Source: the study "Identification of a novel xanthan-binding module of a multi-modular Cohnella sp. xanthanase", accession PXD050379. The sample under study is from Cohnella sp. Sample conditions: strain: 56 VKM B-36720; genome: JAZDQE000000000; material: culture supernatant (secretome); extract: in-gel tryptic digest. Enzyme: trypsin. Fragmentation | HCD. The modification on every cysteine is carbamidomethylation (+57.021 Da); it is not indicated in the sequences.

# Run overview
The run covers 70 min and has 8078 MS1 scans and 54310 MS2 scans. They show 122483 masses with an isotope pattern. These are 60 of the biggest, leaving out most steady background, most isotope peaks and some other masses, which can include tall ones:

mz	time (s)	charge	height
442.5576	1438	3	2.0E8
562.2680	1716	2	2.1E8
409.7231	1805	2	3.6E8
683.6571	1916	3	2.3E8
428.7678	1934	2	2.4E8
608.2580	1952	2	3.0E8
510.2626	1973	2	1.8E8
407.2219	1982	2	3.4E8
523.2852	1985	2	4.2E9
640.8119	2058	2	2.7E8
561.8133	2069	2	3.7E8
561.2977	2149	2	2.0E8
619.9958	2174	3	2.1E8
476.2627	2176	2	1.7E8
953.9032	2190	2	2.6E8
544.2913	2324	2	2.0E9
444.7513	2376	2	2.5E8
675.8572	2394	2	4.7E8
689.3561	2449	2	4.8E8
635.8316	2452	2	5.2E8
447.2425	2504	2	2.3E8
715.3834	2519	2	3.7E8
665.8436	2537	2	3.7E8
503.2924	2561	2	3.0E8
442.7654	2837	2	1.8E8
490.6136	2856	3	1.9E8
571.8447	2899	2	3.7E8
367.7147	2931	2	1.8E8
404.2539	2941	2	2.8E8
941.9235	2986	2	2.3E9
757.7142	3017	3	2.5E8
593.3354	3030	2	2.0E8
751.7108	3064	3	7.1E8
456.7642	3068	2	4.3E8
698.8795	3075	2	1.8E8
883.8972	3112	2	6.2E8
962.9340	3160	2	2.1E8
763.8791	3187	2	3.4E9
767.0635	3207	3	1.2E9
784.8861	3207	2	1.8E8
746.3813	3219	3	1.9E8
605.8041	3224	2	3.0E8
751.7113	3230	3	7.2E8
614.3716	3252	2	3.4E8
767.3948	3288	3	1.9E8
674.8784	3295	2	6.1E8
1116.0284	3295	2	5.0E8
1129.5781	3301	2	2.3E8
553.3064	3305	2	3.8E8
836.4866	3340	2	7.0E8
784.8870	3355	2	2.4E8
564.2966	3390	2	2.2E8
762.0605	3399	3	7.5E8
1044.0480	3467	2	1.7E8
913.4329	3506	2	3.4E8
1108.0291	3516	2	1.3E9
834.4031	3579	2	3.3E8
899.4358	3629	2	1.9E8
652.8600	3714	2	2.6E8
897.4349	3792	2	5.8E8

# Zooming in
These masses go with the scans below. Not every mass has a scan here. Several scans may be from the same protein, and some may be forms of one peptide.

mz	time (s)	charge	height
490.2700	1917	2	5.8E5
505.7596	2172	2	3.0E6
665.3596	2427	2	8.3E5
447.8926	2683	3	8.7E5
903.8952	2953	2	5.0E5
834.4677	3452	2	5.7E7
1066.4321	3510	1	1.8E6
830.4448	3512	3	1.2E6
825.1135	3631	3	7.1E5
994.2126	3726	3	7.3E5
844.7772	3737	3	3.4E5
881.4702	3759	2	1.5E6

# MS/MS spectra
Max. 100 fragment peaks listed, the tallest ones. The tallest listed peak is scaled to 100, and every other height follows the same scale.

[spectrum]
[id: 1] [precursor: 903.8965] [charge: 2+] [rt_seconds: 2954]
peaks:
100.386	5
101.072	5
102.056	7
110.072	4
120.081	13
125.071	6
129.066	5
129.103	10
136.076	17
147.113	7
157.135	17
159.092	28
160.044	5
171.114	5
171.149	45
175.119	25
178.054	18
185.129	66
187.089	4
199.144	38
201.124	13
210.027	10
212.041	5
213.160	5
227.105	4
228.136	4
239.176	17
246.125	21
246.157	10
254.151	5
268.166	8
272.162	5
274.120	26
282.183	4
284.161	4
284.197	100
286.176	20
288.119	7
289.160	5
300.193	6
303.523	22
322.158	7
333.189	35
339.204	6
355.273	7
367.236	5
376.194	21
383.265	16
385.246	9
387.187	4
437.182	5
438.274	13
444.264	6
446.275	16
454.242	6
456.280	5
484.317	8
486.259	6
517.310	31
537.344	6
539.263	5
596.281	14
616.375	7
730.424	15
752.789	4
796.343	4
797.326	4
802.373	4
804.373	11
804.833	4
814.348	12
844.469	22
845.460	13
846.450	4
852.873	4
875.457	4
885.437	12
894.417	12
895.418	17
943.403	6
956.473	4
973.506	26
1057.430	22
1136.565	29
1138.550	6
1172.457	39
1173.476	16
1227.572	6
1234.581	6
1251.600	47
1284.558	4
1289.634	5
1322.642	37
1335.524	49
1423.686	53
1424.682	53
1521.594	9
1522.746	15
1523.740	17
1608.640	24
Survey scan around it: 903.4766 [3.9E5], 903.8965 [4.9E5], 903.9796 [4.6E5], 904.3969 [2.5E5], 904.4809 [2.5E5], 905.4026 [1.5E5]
Assigned peaks:
y1 +R 175.12
y2 +N 289.16
y3 +S 376.19
y4 +Y 539.26
y5 +G 596.28
y6 +W(diox) 814.35
y7 +E 943.40
y8 +N 1057.43
y9 +D 1172.46
y10 +Y 1335.52
y11 +W 1521.59
y12 +S 1608.64
y12++ 804.83
b2 +VV 199.14
b3 +S 286.18
y6-H2O 796.34
y6-NH3 797.33
y11-NH3++ 752.79
b3-H2O 268.17
b4-H2O 454.24
a2 171.15
int. SWY 437.18
E immonium 102.06
Y immonium 136.08
W immonium 159.09
Proposed sequence: VVSWYDNEW(diox)GYSNR
Chance of being right: 0.90
Source protein: Glyceraldehyde-3-phosphate dehydrogenase (gap, A0ABT6TRD7, Cohnella hashimotonis)

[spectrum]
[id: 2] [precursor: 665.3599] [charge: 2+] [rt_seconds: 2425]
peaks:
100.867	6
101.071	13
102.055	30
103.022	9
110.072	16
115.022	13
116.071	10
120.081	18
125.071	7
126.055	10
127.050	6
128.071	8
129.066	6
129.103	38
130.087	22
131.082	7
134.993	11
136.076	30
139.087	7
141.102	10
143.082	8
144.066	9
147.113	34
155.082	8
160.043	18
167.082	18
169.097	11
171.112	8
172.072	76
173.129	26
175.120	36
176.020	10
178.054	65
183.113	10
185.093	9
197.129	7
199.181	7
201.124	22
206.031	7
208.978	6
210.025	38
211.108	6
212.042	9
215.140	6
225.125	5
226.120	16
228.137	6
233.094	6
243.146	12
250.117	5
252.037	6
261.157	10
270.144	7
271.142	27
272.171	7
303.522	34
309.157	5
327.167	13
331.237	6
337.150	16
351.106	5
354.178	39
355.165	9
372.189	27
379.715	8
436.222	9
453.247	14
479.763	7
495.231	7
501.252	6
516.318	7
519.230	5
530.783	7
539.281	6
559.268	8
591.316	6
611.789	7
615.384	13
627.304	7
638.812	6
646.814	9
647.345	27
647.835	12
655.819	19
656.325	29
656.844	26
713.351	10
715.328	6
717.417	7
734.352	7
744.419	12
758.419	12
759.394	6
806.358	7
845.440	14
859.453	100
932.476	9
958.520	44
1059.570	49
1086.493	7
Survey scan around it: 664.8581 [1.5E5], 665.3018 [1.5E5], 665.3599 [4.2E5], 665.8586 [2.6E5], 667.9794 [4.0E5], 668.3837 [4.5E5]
Assigned peaks:
y1 +K 147.11
y3 +AL 331.24
y5 +NA 516.32
y6 +V 615.38
y8 +DE 859.45
y9 +V 958.52
y9++ 479.76
y10 +T 1059.57
b2 +GN 172.07
b3 +V 271.14
b4 +T 372.19
b7 +VDE 715.33
y1-H2O 129.10
y1-NH3 130.09
b4-H2O 354.18
b4-NH3 355.17
b5-H2O 453.25
a3 243.15
precursor-NH3++ 656.84
E immonium 102.06
Proposed sequence: GNVTVDEVNAALK
Chance of being right: 0.99
Source protein: Glyceraldehyde-3-phosphate dehydrogenase (gap, A0ABT6TRD7, Cohnella hashimotonis)

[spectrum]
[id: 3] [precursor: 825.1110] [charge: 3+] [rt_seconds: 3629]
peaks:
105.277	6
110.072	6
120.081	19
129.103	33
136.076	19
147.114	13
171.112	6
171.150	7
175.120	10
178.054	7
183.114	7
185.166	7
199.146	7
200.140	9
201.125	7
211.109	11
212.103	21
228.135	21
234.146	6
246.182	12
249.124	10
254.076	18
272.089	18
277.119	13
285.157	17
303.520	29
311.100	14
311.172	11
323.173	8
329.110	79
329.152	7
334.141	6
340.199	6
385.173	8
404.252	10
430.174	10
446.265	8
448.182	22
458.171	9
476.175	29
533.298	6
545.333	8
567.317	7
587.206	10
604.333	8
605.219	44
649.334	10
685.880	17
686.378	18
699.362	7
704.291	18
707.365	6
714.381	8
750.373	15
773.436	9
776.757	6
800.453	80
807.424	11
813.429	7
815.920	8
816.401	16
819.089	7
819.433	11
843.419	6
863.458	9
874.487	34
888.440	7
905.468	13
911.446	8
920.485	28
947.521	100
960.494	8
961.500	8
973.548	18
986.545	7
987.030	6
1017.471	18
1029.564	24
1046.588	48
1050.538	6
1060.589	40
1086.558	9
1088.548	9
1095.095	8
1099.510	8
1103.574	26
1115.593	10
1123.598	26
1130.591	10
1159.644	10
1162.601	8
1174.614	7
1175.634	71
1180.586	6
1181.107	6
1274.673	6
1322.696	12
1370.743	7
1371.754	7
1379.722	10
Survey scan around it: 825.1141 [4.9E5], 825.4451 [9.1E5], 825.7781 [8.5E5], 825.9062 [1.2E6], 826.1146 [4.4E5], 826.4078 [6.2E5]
Assigned peaks:
y1 +K 147.11
y2 +V 246.18
y4 +AE 446.27
y5 +V 545.33
y7 +DL 773.44
y8 +T 874.49
y9 +V 973.55
y10 +S 1060.59
y11 +V 1159.64
y13 +PN 1370.74
y13++ 685.88
y19++ 1029.56
y20++ +M 1095.10
y21++ +G 1123.60
b2 +LN 228.14
b3 +G 285.16
b8 905.47
b10 +PT 1103.57
b13++ +PNV 707.37
y1-H2O 129.10
b2-NH3 211.11
b8-NH3 888.44
b10-NH3 1086.56
b12-NH3++ 649.33
a2 200.14
precursor-H2O+++ 819.09
precursor-NH3+++ 819.43
int. PNV 311.17
F immonium 120.08
y13++ M+1 686.38
y13 M+1 1371.75
Proposed sequence: LNGMSFRVPTPNVSVTDLVAEVK
Chance of being right: 0.99
Source protein: Glyceraldehyde-3-phosphate dehydrogenase (gap, A0ABT6TRD7, Cohnella hashimotonis)

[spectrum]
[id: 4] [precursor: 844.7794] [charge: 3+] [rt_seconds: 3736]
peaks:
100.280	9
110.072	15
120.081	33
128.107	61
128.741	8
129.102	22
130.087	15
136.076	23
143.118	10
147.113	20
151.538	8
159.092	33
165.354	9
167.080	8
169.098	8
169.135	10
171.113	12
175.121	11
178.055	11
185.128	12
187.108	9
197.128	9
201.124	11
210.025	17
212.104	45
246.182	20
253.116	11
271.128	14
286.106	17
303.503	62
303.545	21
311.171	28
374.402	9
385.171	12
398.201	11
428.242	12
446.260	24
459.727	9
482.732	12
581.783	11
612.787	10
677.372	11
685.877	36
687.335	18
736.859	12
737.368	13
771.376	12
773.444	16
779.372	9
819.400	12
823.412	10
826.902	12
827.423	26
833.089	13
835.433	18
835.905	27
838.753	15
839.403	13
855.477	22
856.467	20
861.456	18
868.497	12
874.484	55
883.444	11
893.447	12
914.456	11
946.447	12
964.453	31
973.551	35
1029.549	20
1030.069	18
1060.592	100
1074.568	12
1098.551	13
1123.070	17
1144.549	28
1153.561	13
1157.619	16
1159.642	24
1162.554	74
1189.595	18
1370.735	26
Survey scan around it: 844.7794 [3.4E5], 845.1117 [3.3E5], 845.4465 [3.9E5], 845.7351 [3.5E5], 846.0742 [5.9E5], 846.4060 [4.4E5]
Relative to scan 3, this peptide measures about 59.01 Da heavier. Recurring here: that scan's y7, y8, y9, y10, y11, y13, y13++ and y19++. Moved by the same mass, divided by the ion's charge: scan 3's b8 to 964.45, b10 to 1162.55, b13++ to 736.86.
Assigned peaks:
y1 +K 147.11
y2 +V 246.18
y4 +AE 446.26
y7 +DLV 773.44
y8 +T 874.48
y9 +V 973.55
y10 +S 1060.59
y11 +V 1159.64
y13 +PN 1370.74
y13++ 685.88
y19++ 1029.55
b8 964.45
b8++ 482.73
b10 +PT 1162.55
b10++ 581.78
b12++ +PN 687.34
b13++ +V 736.86
y1-NH3 130.09
y4-H2O 428.24
y8-H2O 856.47
y13-NH3++ 677.37
y21-NH3++ 1123.07
b8-H2O 946.45
b10-H2O 1144.55
b14-H2O++ 771.38
a1 129.10
precursor-H2O+++ 838.75
int. VA-CO 143.12
int. VS-H2O 169.10
int. VA 171.11
int. VS 187.11
int. VP 197.13
int. VT 201.12
int. PN 212.10
int. PNV 311.17
int. PNVS 398.20
F immonium 120.08
Proposed sequence: (carb)-LNGM(ox)SFRVPTPNVSVTDLVAEVK
Chance of being right: 0.80
Source protein: Glyceraldehyde-3-phosphate dehydrogenase (gap, A0ABT6TRD7, Cohnella hashimotonis), if the peptide is right

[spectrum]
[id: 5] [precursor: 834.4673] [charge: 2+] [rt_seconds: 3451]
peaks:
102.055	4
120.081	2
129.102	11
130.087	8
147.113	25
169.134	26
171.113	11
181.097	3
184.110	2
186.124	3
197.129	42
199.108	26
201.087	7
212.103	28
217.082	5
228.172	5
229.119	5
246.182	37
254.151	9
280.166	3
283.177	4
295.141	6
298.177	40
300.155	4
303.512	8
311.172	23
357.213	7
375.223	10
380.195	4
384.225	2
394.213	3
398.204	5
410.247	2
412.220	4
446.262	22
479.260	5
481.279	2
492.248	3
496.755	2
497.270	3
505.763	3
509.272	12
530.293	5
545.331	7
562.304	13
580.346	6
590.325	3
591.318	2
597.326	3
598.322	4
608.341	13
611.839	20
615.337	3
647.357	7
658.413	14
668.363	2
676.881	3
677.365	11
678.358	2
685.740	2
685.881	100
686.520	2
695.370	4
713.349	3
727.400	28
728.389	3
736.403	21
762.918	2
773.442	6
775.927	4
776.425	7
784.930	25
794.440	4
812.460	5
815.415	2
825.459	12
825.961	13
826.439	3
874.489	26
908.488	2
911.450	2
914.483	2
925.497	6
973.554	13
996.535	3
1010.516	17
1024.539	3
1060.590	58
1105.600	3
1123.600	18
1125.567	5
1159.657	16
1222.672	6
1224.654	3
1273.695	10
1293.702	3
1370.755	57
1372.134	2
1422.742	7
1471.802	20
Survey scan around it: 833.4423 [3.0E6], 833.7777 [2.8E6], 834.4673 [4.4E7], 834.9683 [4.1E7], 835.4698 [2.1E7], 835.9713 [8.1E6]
Compared with scan 3, the neutral mass is about 805.39 Da lighter. Recurring here: scan 3's y5, y7, y8, y9, y10, y11, y13 and y13++. Shifted by that mass: scan 3's b10 to 298.18 (b3 here).
Assigned peaks:
y1 +K 147.11
y2 +V 246.18
y3 +E 375.22
y4 +A 446.26
y5 +V 545.33
y6 +L 658.41
y7 +D 773.44
y8 +T 874.49
y9 +V 973.55
y10 +S 1060.59
y11 +V 1159.66
y12 +N 1273.70
y13 +P 1370.76
y13++ 685.88
y14 +T 1471.80
y14++ 736.40
y15++ +P 784.93
b2 +VP 197.13
b3 +T 298.18
b5 +PN 509.27
b6 +V 608.34
b7 +S 695.37
b8 +V 794.44
b10 +TD 1010.52
b11 +L 1123.60
b12 +V 1222.67
b13 +A 1293.70
b14 +E 1422.74
y1-H2O 129.10
y1-NH3 130.09
y2-H2O 228.17
y3-H2O 357.21
y13-H2O++ 676.88
y14-H2O++ 727.40
y15-H2O++ 775.93
b3-H2O 280.17
b5-NH3 492.25
b6-H2O 590.33
b6-NH3 591.32
b7-H2O 677.37
b8-H2O 776.43
b11-H2O 1105.60
a2 169.13
a5 481.28
a6 580.35
precursor-H2O++ 825.46
int. VA 171.11
int. PT-H2O 181.10
int. PN-CO 184.11
int. PT 199.11
int. AE 201.09
int. PN 212.10
int. TD 217.08
int. DL 229.12
int. VAE 300.16
int. PNV 311.17
int. PNVS 398.20
int. TPNV 412.22
int. PNVSV 497.27
int. PNVSVT 598.32
E immonium 102.06
precursor-H2O++ M+1 825.96
Proposed sequence: VPTPNVSVTDLVAEVK
Chance of being right: 0.99
Source protein: Glyceraldehyde-3-phosphate dehydrogenase (gap, A0ABT6TRD7, Cohnella hashimotonis)

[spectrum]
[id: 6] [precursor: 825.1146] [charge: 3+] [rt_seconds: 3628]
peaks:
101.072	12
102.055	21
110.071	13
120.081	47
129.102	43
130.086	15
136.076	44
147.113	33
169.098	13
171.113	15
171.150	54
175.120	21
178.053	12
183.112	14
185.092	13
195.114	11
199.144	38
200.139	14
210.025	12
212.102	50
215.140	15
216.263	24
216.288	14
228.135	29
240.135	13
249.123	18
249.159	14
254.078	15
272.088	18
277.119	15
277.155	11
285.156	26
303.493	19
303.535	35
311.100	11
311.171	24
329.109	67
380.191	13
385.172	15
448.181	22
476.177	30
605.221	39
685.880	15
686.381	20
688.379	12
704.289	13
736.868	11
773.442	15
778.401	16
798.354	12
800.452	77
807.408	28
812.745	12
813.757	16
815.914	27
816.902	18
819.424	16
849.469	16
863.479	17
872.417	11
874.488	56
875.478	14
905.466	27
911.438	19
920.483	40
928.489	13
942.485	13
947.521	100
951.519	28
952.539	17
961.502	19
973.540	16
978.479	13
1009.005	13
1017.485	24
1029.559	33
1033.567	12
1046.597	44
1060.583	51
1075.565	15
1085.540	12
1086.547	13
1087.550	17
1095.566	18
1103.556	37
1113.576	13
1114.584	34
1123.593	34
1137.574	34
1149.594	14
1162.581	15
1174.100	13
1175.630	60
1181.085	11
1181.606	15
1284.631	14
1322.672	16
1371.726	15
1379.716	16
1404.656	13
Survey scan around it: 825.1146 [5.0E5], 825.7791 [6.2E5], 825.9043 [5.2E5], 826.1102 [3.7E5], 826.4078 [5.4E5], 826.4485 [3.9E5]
Same precursor as scan 3 and at about the same time. Recurring here: that scan's y1, y7, y8, y9, y10, y13++, y19++ and y21++.
Assigned peaks:
y1 +K 147.11
y7 773.44
y8 +T 874.49
y9 +V 973.54
y10 +S 1060.58
y13++ +PNV 685.88
y19++ 1029.56
y21++ +GM 1123.59
b2 +LN 228.14
b3 +G 285.16
b8 905.47
b10 +PT 1103.56
b21++ 1114.58
y1-H2O 129.10
y1-NH3 130.09
b10-H2O 1085.54
b10-NH3 1086.55
a2 200.14
a10 1075.57
precursor-NH3+++ 819.42
int. PNV 311.17
E immonium 102.06
F immonium 120.08
y13++ M+1 686.38
b10-NH3 M+1 1087.55
Proposed sequence: LNGMSFRVPTPNVSVTDLVAEVK
Chance of being right: 0.99
Source protein: Glyceraldehyde-3-phosphate dehydrogenase (gap, A0ABT6TRD7, Cohnella hashimotonis)

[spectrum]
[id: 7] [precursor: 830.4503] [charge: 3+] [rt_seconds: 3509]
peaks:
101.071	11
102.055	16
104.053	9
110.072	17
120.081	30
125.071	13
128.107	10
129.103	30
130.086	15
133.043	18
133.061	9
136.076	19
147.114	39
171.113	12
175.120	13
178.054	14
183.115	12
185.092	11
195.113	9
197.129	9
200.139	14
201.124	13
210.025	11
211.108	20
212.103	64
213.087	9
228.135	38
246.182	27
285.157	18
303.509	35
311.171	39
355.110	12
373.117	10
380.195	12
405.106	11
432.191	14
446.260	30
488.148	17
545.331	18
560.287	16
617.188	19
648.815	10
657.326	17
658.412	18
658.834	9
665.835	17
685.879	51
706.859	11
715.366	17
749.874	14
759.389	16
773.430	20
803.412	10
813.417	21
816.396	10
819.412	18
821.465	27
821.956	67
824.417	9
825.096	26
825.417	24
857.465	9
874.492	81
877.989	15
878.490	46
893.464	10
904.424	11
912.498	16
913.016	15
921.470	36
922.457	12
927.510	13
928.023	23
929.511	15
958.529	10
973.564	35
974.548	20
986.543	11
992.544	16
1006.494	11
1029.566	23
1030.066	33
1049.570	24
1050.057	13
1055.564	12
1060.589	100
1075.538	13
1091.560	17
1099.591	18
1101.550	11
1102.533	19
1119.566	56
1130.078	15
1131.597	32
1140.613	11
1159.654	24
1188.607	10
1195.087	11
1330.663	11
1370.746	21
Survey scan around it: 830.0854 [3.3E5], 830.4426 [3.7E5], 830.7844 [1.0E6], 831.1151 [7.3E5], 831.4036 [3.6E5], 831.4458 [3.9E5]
Relative to scan 6, the neutral mass is about 16.01 Da heavier. Recurring here: that scan's b2, b3, y1, y7, y8, y10, y13++ and y19++. Moved by the same mass, divided by the ion's charge: that scan's b8 to 921.47, b10 to 1119.57, y21++ to 1131.60.
Assigned peaks:
y1 +K 147.11
y2 +V 246.18
y4 +AE 446.26
y5 +V 545.33
y6 +L 658.41
y7 +D 773.43
y8 +T 874.49
y9 +V 973.56
y10 +S 1060.59
y11 +V 1159.65
y13 +PN 1370.75
y13++ 685.88
y19++ 1029.57
y21++ +GM(ox) 1131.60
y22++ +N 1188.61
b2 +LN 228.14
b3 +G 285.16
b4 +M(ox) 432.19
b8 921.47
b10 +PT 1119.57
b10++ 560.29
b12 +PN 1330.66
b12++ 665.84
b13++ +V 715.37
y1-H2O 129.10
y1-NH3 130.09
y8-NH3 857.47
y21-CH4SO++ 1099.59
b2-NH3 211.11
b8-NH3 904.42
b10-CH4SO 1055.56
b10-H2O 1101.55
b10-NH3 1102.53
b12-NH3++ 657.33
b13-NH3++ 706.86
b14-H2O++ 749.87
a2 200.14
a8 893.46
int. VA 171.11
int. VT-H2O 183.12
int. VP 197.13
int. VT 201.12
int. PN 212.10
int. PNV 311.17
E immonium 102.06
M immonium 104.05
F immonium 120.08
y19++ M+1 1030.07
Proposed sequence: LNGM(ox)SFRVPTPNVSVTDLVAEVK
Chance of being right: 0.90
Source protein: Glyceraldehyde-3-phosphate dehydrogenase (gap, A0ABT6TRD7, Cohnella hashimotonis)

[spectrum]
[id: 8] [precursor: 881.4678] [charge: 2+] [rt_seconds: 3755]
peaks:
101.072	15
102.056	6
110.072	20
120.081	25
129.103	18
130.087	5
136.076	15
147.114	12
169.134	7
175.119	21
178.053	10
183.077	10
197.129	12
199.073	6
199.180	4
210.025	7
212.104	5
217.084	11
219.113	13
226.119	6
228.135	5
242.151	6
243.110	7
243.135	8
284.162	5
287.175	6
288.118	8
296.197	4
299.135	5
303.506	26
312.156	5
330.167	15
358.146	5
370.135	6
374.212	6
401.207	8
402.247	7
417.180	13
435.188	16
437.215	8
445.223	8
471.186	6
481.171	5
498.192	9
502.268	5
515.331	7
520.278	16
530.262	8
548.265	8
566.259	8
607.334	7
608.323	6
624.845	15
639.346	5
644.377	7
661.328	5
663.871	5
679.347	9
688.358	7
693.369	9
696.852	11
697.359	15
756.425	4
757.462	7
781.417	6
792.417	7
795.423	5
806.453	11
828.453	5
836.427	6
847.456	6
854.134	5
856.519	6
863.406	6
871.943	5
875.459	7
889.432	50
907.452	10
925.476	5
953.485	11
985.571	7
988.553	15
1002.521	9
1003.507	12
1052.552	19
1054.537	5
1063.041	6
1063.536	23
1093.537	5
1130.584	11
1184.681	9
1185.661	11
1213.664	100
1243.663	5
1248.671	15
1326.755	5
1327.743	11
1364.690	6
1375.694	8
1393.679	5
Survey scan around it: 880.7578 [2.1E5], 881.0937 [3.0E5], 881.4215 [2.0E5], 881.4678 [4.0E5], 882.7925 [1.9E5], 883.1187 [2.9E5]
Assigned peaks:
y1 +R 175.12
y4 +GAV 402.25
y5 +I 515.33
y6 +E 644.38
y7 +I 757.46
y8 +V 856.52
y9 +E 985.57
y11 +PM 1213.66
y11++ 607.33
y12 +L 1326.76
y12++ 663.87
b2 +FA 219.11
b4 +SE 435.19
b5 +L 548.27
b4-H2O 417.18
b5-H2O 530.26
a5 520.28
int. GAV 228.14
int. IGA 242.15
int. ASE 288.12
int. SEL-H2O 312.16
int. SEL 330.17
int. PME 358.15
int. ASEL 401.21
E immonium 102.06
F immonium 120.08
Proposed sequence: FASELPMEVIEIGAVR via the M+1 peak
Chance of being right: 0.99
Source protein: 3'-5' exonuclease (KB449_28450, A0ABT6TQS9, Cohnella hashimotonis)

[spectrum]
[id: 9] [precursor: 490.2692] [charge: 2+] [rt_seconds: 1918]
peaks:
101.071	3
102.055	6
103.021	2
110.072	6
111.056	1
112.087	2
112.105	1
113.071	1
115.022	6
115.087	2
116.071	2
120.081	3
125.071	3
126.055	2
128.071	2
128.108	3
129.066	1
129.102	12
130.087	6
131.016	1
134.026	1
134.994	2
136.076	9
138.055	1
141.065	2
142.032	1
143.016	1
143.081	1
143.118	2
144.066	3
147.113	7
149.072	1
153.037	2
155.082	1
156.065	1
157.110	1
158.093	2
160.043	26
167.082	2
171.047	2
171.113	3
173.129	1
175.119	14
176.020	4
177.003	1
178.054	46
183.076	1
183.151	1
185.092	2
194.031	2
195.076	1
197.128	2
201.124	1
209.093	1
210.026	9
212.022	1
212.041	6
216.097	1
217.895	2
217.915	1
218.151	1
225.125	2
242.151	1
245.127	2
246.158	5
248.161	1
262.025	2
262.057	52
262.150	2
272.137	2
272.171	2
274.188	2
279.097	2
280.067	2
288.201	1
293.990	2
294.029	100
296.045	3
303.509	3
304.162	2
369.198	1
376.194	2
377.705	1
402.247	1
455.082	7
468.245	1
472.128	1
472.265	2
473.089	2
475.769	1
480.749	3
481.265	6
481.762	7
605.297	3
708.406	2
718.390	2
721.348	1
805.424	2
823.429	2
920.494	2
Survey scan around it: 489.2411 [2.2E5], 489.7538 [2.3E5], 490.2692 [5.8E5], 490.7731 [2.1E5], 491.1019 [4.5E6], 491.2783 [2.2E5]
Assigned peaks: -
Proposed sequence: unknown

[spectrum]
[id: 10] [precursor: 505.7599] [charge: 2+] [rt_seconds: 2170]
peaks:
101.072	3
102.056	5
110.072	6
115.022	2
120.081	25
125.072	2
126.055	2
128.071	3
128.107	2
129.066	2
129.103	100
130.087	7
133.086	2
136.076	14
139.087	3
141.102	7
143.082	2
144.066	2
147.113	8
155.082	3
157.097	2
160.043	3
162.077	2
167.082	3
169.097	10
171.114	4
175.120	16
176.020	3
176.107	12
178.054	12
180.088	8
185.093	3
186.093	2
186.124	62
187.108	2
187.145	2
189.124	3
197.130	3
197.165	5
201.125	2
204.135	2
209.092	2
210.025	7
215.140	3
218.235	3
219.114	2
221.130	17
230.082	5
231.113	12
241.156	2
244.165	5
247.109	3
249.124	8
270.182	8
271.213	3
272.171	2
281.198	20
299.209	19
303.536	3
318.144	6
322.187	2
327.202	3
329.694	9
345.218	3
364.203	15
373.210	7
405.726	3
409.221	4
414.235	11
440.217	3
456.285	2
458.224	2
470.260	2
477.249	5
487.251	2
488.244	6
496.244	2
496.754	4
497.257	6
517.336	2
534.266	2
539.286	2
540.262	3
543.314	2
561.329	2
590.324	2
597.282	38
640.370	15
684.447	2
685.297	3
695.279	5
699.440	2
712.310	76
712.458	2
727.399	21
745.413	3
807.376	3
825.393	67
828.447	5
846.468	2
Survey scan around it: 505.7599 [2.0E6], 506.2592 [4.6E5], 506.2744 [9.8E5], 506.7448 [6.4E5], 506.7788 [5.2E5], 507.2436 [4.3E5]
Assigned peaks:
y1 +R 175.12
y2 +F 322.19
y3 +S 409.22
y4 +M 540.26
y5 +G 597.28
y6 +N(deam) 712.31
y7 +L 825.39
y8++ +K 477.25
b2 +GK 186.12
b3 +L 299.21
b4 +N(deam) 414.24
y6-NH3 695.28
y7-H2O 807.38
b2-NH3 169.10
b3-H2O 281.20
a3 271.21
precursor-H2O++ 496.75
F immonium 120.08
Proposed sequence: GKLN(deam)GMSFR
Chance of being right: 0.99
Source protein: Glyceraldehyde-3-phosphate dehydrogenase (gap, A0ABT6TRD7, Cohnella hashimotonis)

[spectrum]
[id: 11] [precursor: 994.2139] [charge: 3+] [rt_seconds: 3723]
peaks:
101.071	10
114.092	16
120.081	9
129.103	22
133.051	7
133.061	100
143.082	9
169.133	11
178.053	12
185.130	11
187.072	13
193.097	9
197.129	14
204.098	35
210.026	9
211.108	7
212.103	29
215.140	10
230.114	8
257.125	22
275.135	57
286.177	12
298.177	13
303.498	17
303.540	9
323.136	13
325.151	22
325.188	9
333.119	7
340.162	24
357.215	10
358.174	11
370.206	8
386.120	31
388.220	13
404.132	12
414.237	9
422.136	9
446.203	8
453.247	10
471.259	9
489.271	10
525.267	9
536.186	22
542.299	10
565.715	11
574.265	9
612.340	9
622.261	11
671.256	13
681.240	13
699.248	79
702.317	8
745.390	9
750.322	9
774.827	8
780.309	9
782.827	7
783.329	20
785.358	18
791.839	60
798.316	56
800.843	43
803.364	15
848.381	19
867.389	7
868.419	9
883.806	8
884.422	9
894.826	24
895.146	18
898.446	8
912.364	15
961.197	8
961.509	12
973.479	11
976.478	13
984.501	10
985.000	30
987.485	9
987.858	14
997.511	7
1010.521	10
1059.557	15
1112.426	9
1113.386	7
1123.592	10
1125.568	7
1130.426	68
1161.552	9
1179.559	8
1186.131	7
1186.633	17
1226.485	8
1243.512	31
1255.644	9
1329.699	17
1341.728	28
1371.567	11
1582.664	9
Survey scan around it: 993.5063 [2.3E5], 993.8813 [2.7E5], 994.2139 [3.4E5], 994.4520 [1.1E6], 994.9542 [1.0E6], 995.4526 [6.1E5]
Assigned peaks:
y10 1059.56
y13 +GNV 1329.70
y23++ 1186.13
b2 +VP 197.13
b3 +T 298.18
b10 1010.52
b11 +L 1123.59
y1-H2O 129.10
y9-NH3++ 471.26
y12-NH3 1255.64
a2 169.13
precursor-NH3+++ 987.86
y23++ M+1 1186.63
Proposed sequence: VPTPNVSVTDLVAEVKGNVTVDEVNAALK via the M+2 peak
Chance of being right: 0.65
Source protein: Glyceraldehyde-3-phosphate dehydrogenase (gap, A0ABT6TRD7, Cohnella hashimotonis), if the peptide is right

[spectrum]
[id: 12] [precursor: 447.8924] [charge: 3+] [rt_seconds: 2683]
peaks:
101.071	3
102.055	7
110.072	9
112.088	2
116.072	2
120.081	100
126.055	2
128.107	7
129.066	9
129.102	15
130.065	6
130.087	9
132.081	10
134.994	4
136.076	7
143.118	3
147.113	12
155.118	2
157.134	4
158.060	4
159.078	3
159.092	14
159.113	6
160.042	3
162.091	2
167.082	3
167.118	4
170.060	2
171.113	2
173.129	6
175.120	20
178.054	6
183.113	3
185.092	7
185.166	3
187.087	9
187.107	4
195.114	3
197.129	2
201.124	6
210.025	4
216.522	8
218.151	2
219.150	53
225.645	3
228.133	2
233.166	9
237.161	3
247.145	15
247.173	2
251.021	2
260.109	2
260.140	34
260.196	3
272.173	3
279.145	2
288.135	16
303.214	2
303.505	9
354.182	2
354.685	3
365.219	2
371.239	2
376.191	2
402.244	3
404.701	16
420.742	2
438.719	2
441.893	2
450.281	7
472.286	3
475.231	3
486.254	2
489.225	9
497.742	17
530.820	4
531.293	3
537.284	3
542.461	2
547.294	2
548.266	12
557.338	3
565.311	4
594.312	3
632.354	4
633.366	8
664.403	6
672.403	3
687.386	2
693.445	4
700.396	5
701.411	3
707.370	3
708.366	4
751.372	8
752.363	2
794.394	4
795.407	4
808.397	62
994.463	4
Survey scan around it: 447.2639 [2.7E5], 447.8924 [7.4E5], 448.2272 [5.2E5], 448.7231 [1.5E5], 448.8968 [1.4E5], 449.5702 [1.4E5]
Assigned peaks:
y1 +R 175.12
y2 +K 303.21
y3 +F 450.28
y3++ 225.65
y4 +D 565.31
y6 +GE 751.37
y6++ 376.19
y7 +G 808.40
y7++ 404.70
y8++ +W 497.74
y9++ +T 548.27
b2 +FV 247.15
y4-H2O 547.29
y8-NH3++ 489.23
a2 219.15
precursor-H2O+++ 441.89
int. VT-CO 173.13
int. VT-H2O 183.11
int. VT 201.12
int. TW-CO 260.14
int. TW 288.14
E immonium 102.06
R-NH3 immonium 112.09
F immonium 120.08
W immonium 159.09
Proposed sequence: FVTWGGEDFKR
Chance of being right: 0.99
Source protein: 3'-5' exonuclease (KB449_28450, A0ABT6TQS9, Cohnella hashimotonis)

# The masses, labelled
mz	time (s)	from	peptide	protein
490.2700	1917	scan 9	unlabelled	-
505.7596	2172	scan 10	GKLN(deam)GMSFR	gap
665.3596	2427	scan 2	GNVTVDEVNAALK	gap
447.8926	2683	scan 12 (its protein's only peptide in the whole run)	FVTWGGEDFKR	3'-5' exonuclease (A0ABT6TQS9) (rests on one peptide)
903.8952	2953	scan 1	VVSWYDNEW(diox)GYSNR	gap
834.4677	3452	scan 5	VPTPNVSVTDLVAEVK	gap
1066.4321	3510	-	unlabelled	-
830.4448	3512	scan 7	LNGM(ox)SFRVPTPNVSVTDLVAEVK	gap
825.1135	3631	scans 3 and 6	LNGMSFRVPTPNVSVTDLVAEVK	gap
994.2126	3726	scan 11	VPTPNVSVTDLVAEVKGNVTVDEVNAALK via the M+2 peak (uncertain)	gap, if the peptide is right
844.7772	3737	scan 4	(carb)-LNGM(ox)SFRVPTPNVSVTDLVAEVK (uncertain)	gap, if the peptide is right
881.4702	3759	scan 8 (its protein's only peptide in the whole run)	FASELPMEVIEIGAVR via the M+1 peak	3'-5' exonuclease (A0ABT6TQS9) (rests on one peptide)

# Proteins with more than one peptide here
- Scans 1, 2, 3, 5, 6, 7 and 10: 5 peptides of Glyceraldehyde-3-phosphate dehydrogenase (gap, A0ABT6TRD7, Cohnella hashimotonis). These scans cover residues 225-262 and 309-322 of its 335 residues. Scans 4 and 11 may belong here too.
- Scans 8 and 12: 2 peptides of 3'-5' exonuclease (KB449_28450, A0ABT6TQS9, Cohnella hashimotonis). These scans cover residues 15-30 and 93-103 of its 288 residues.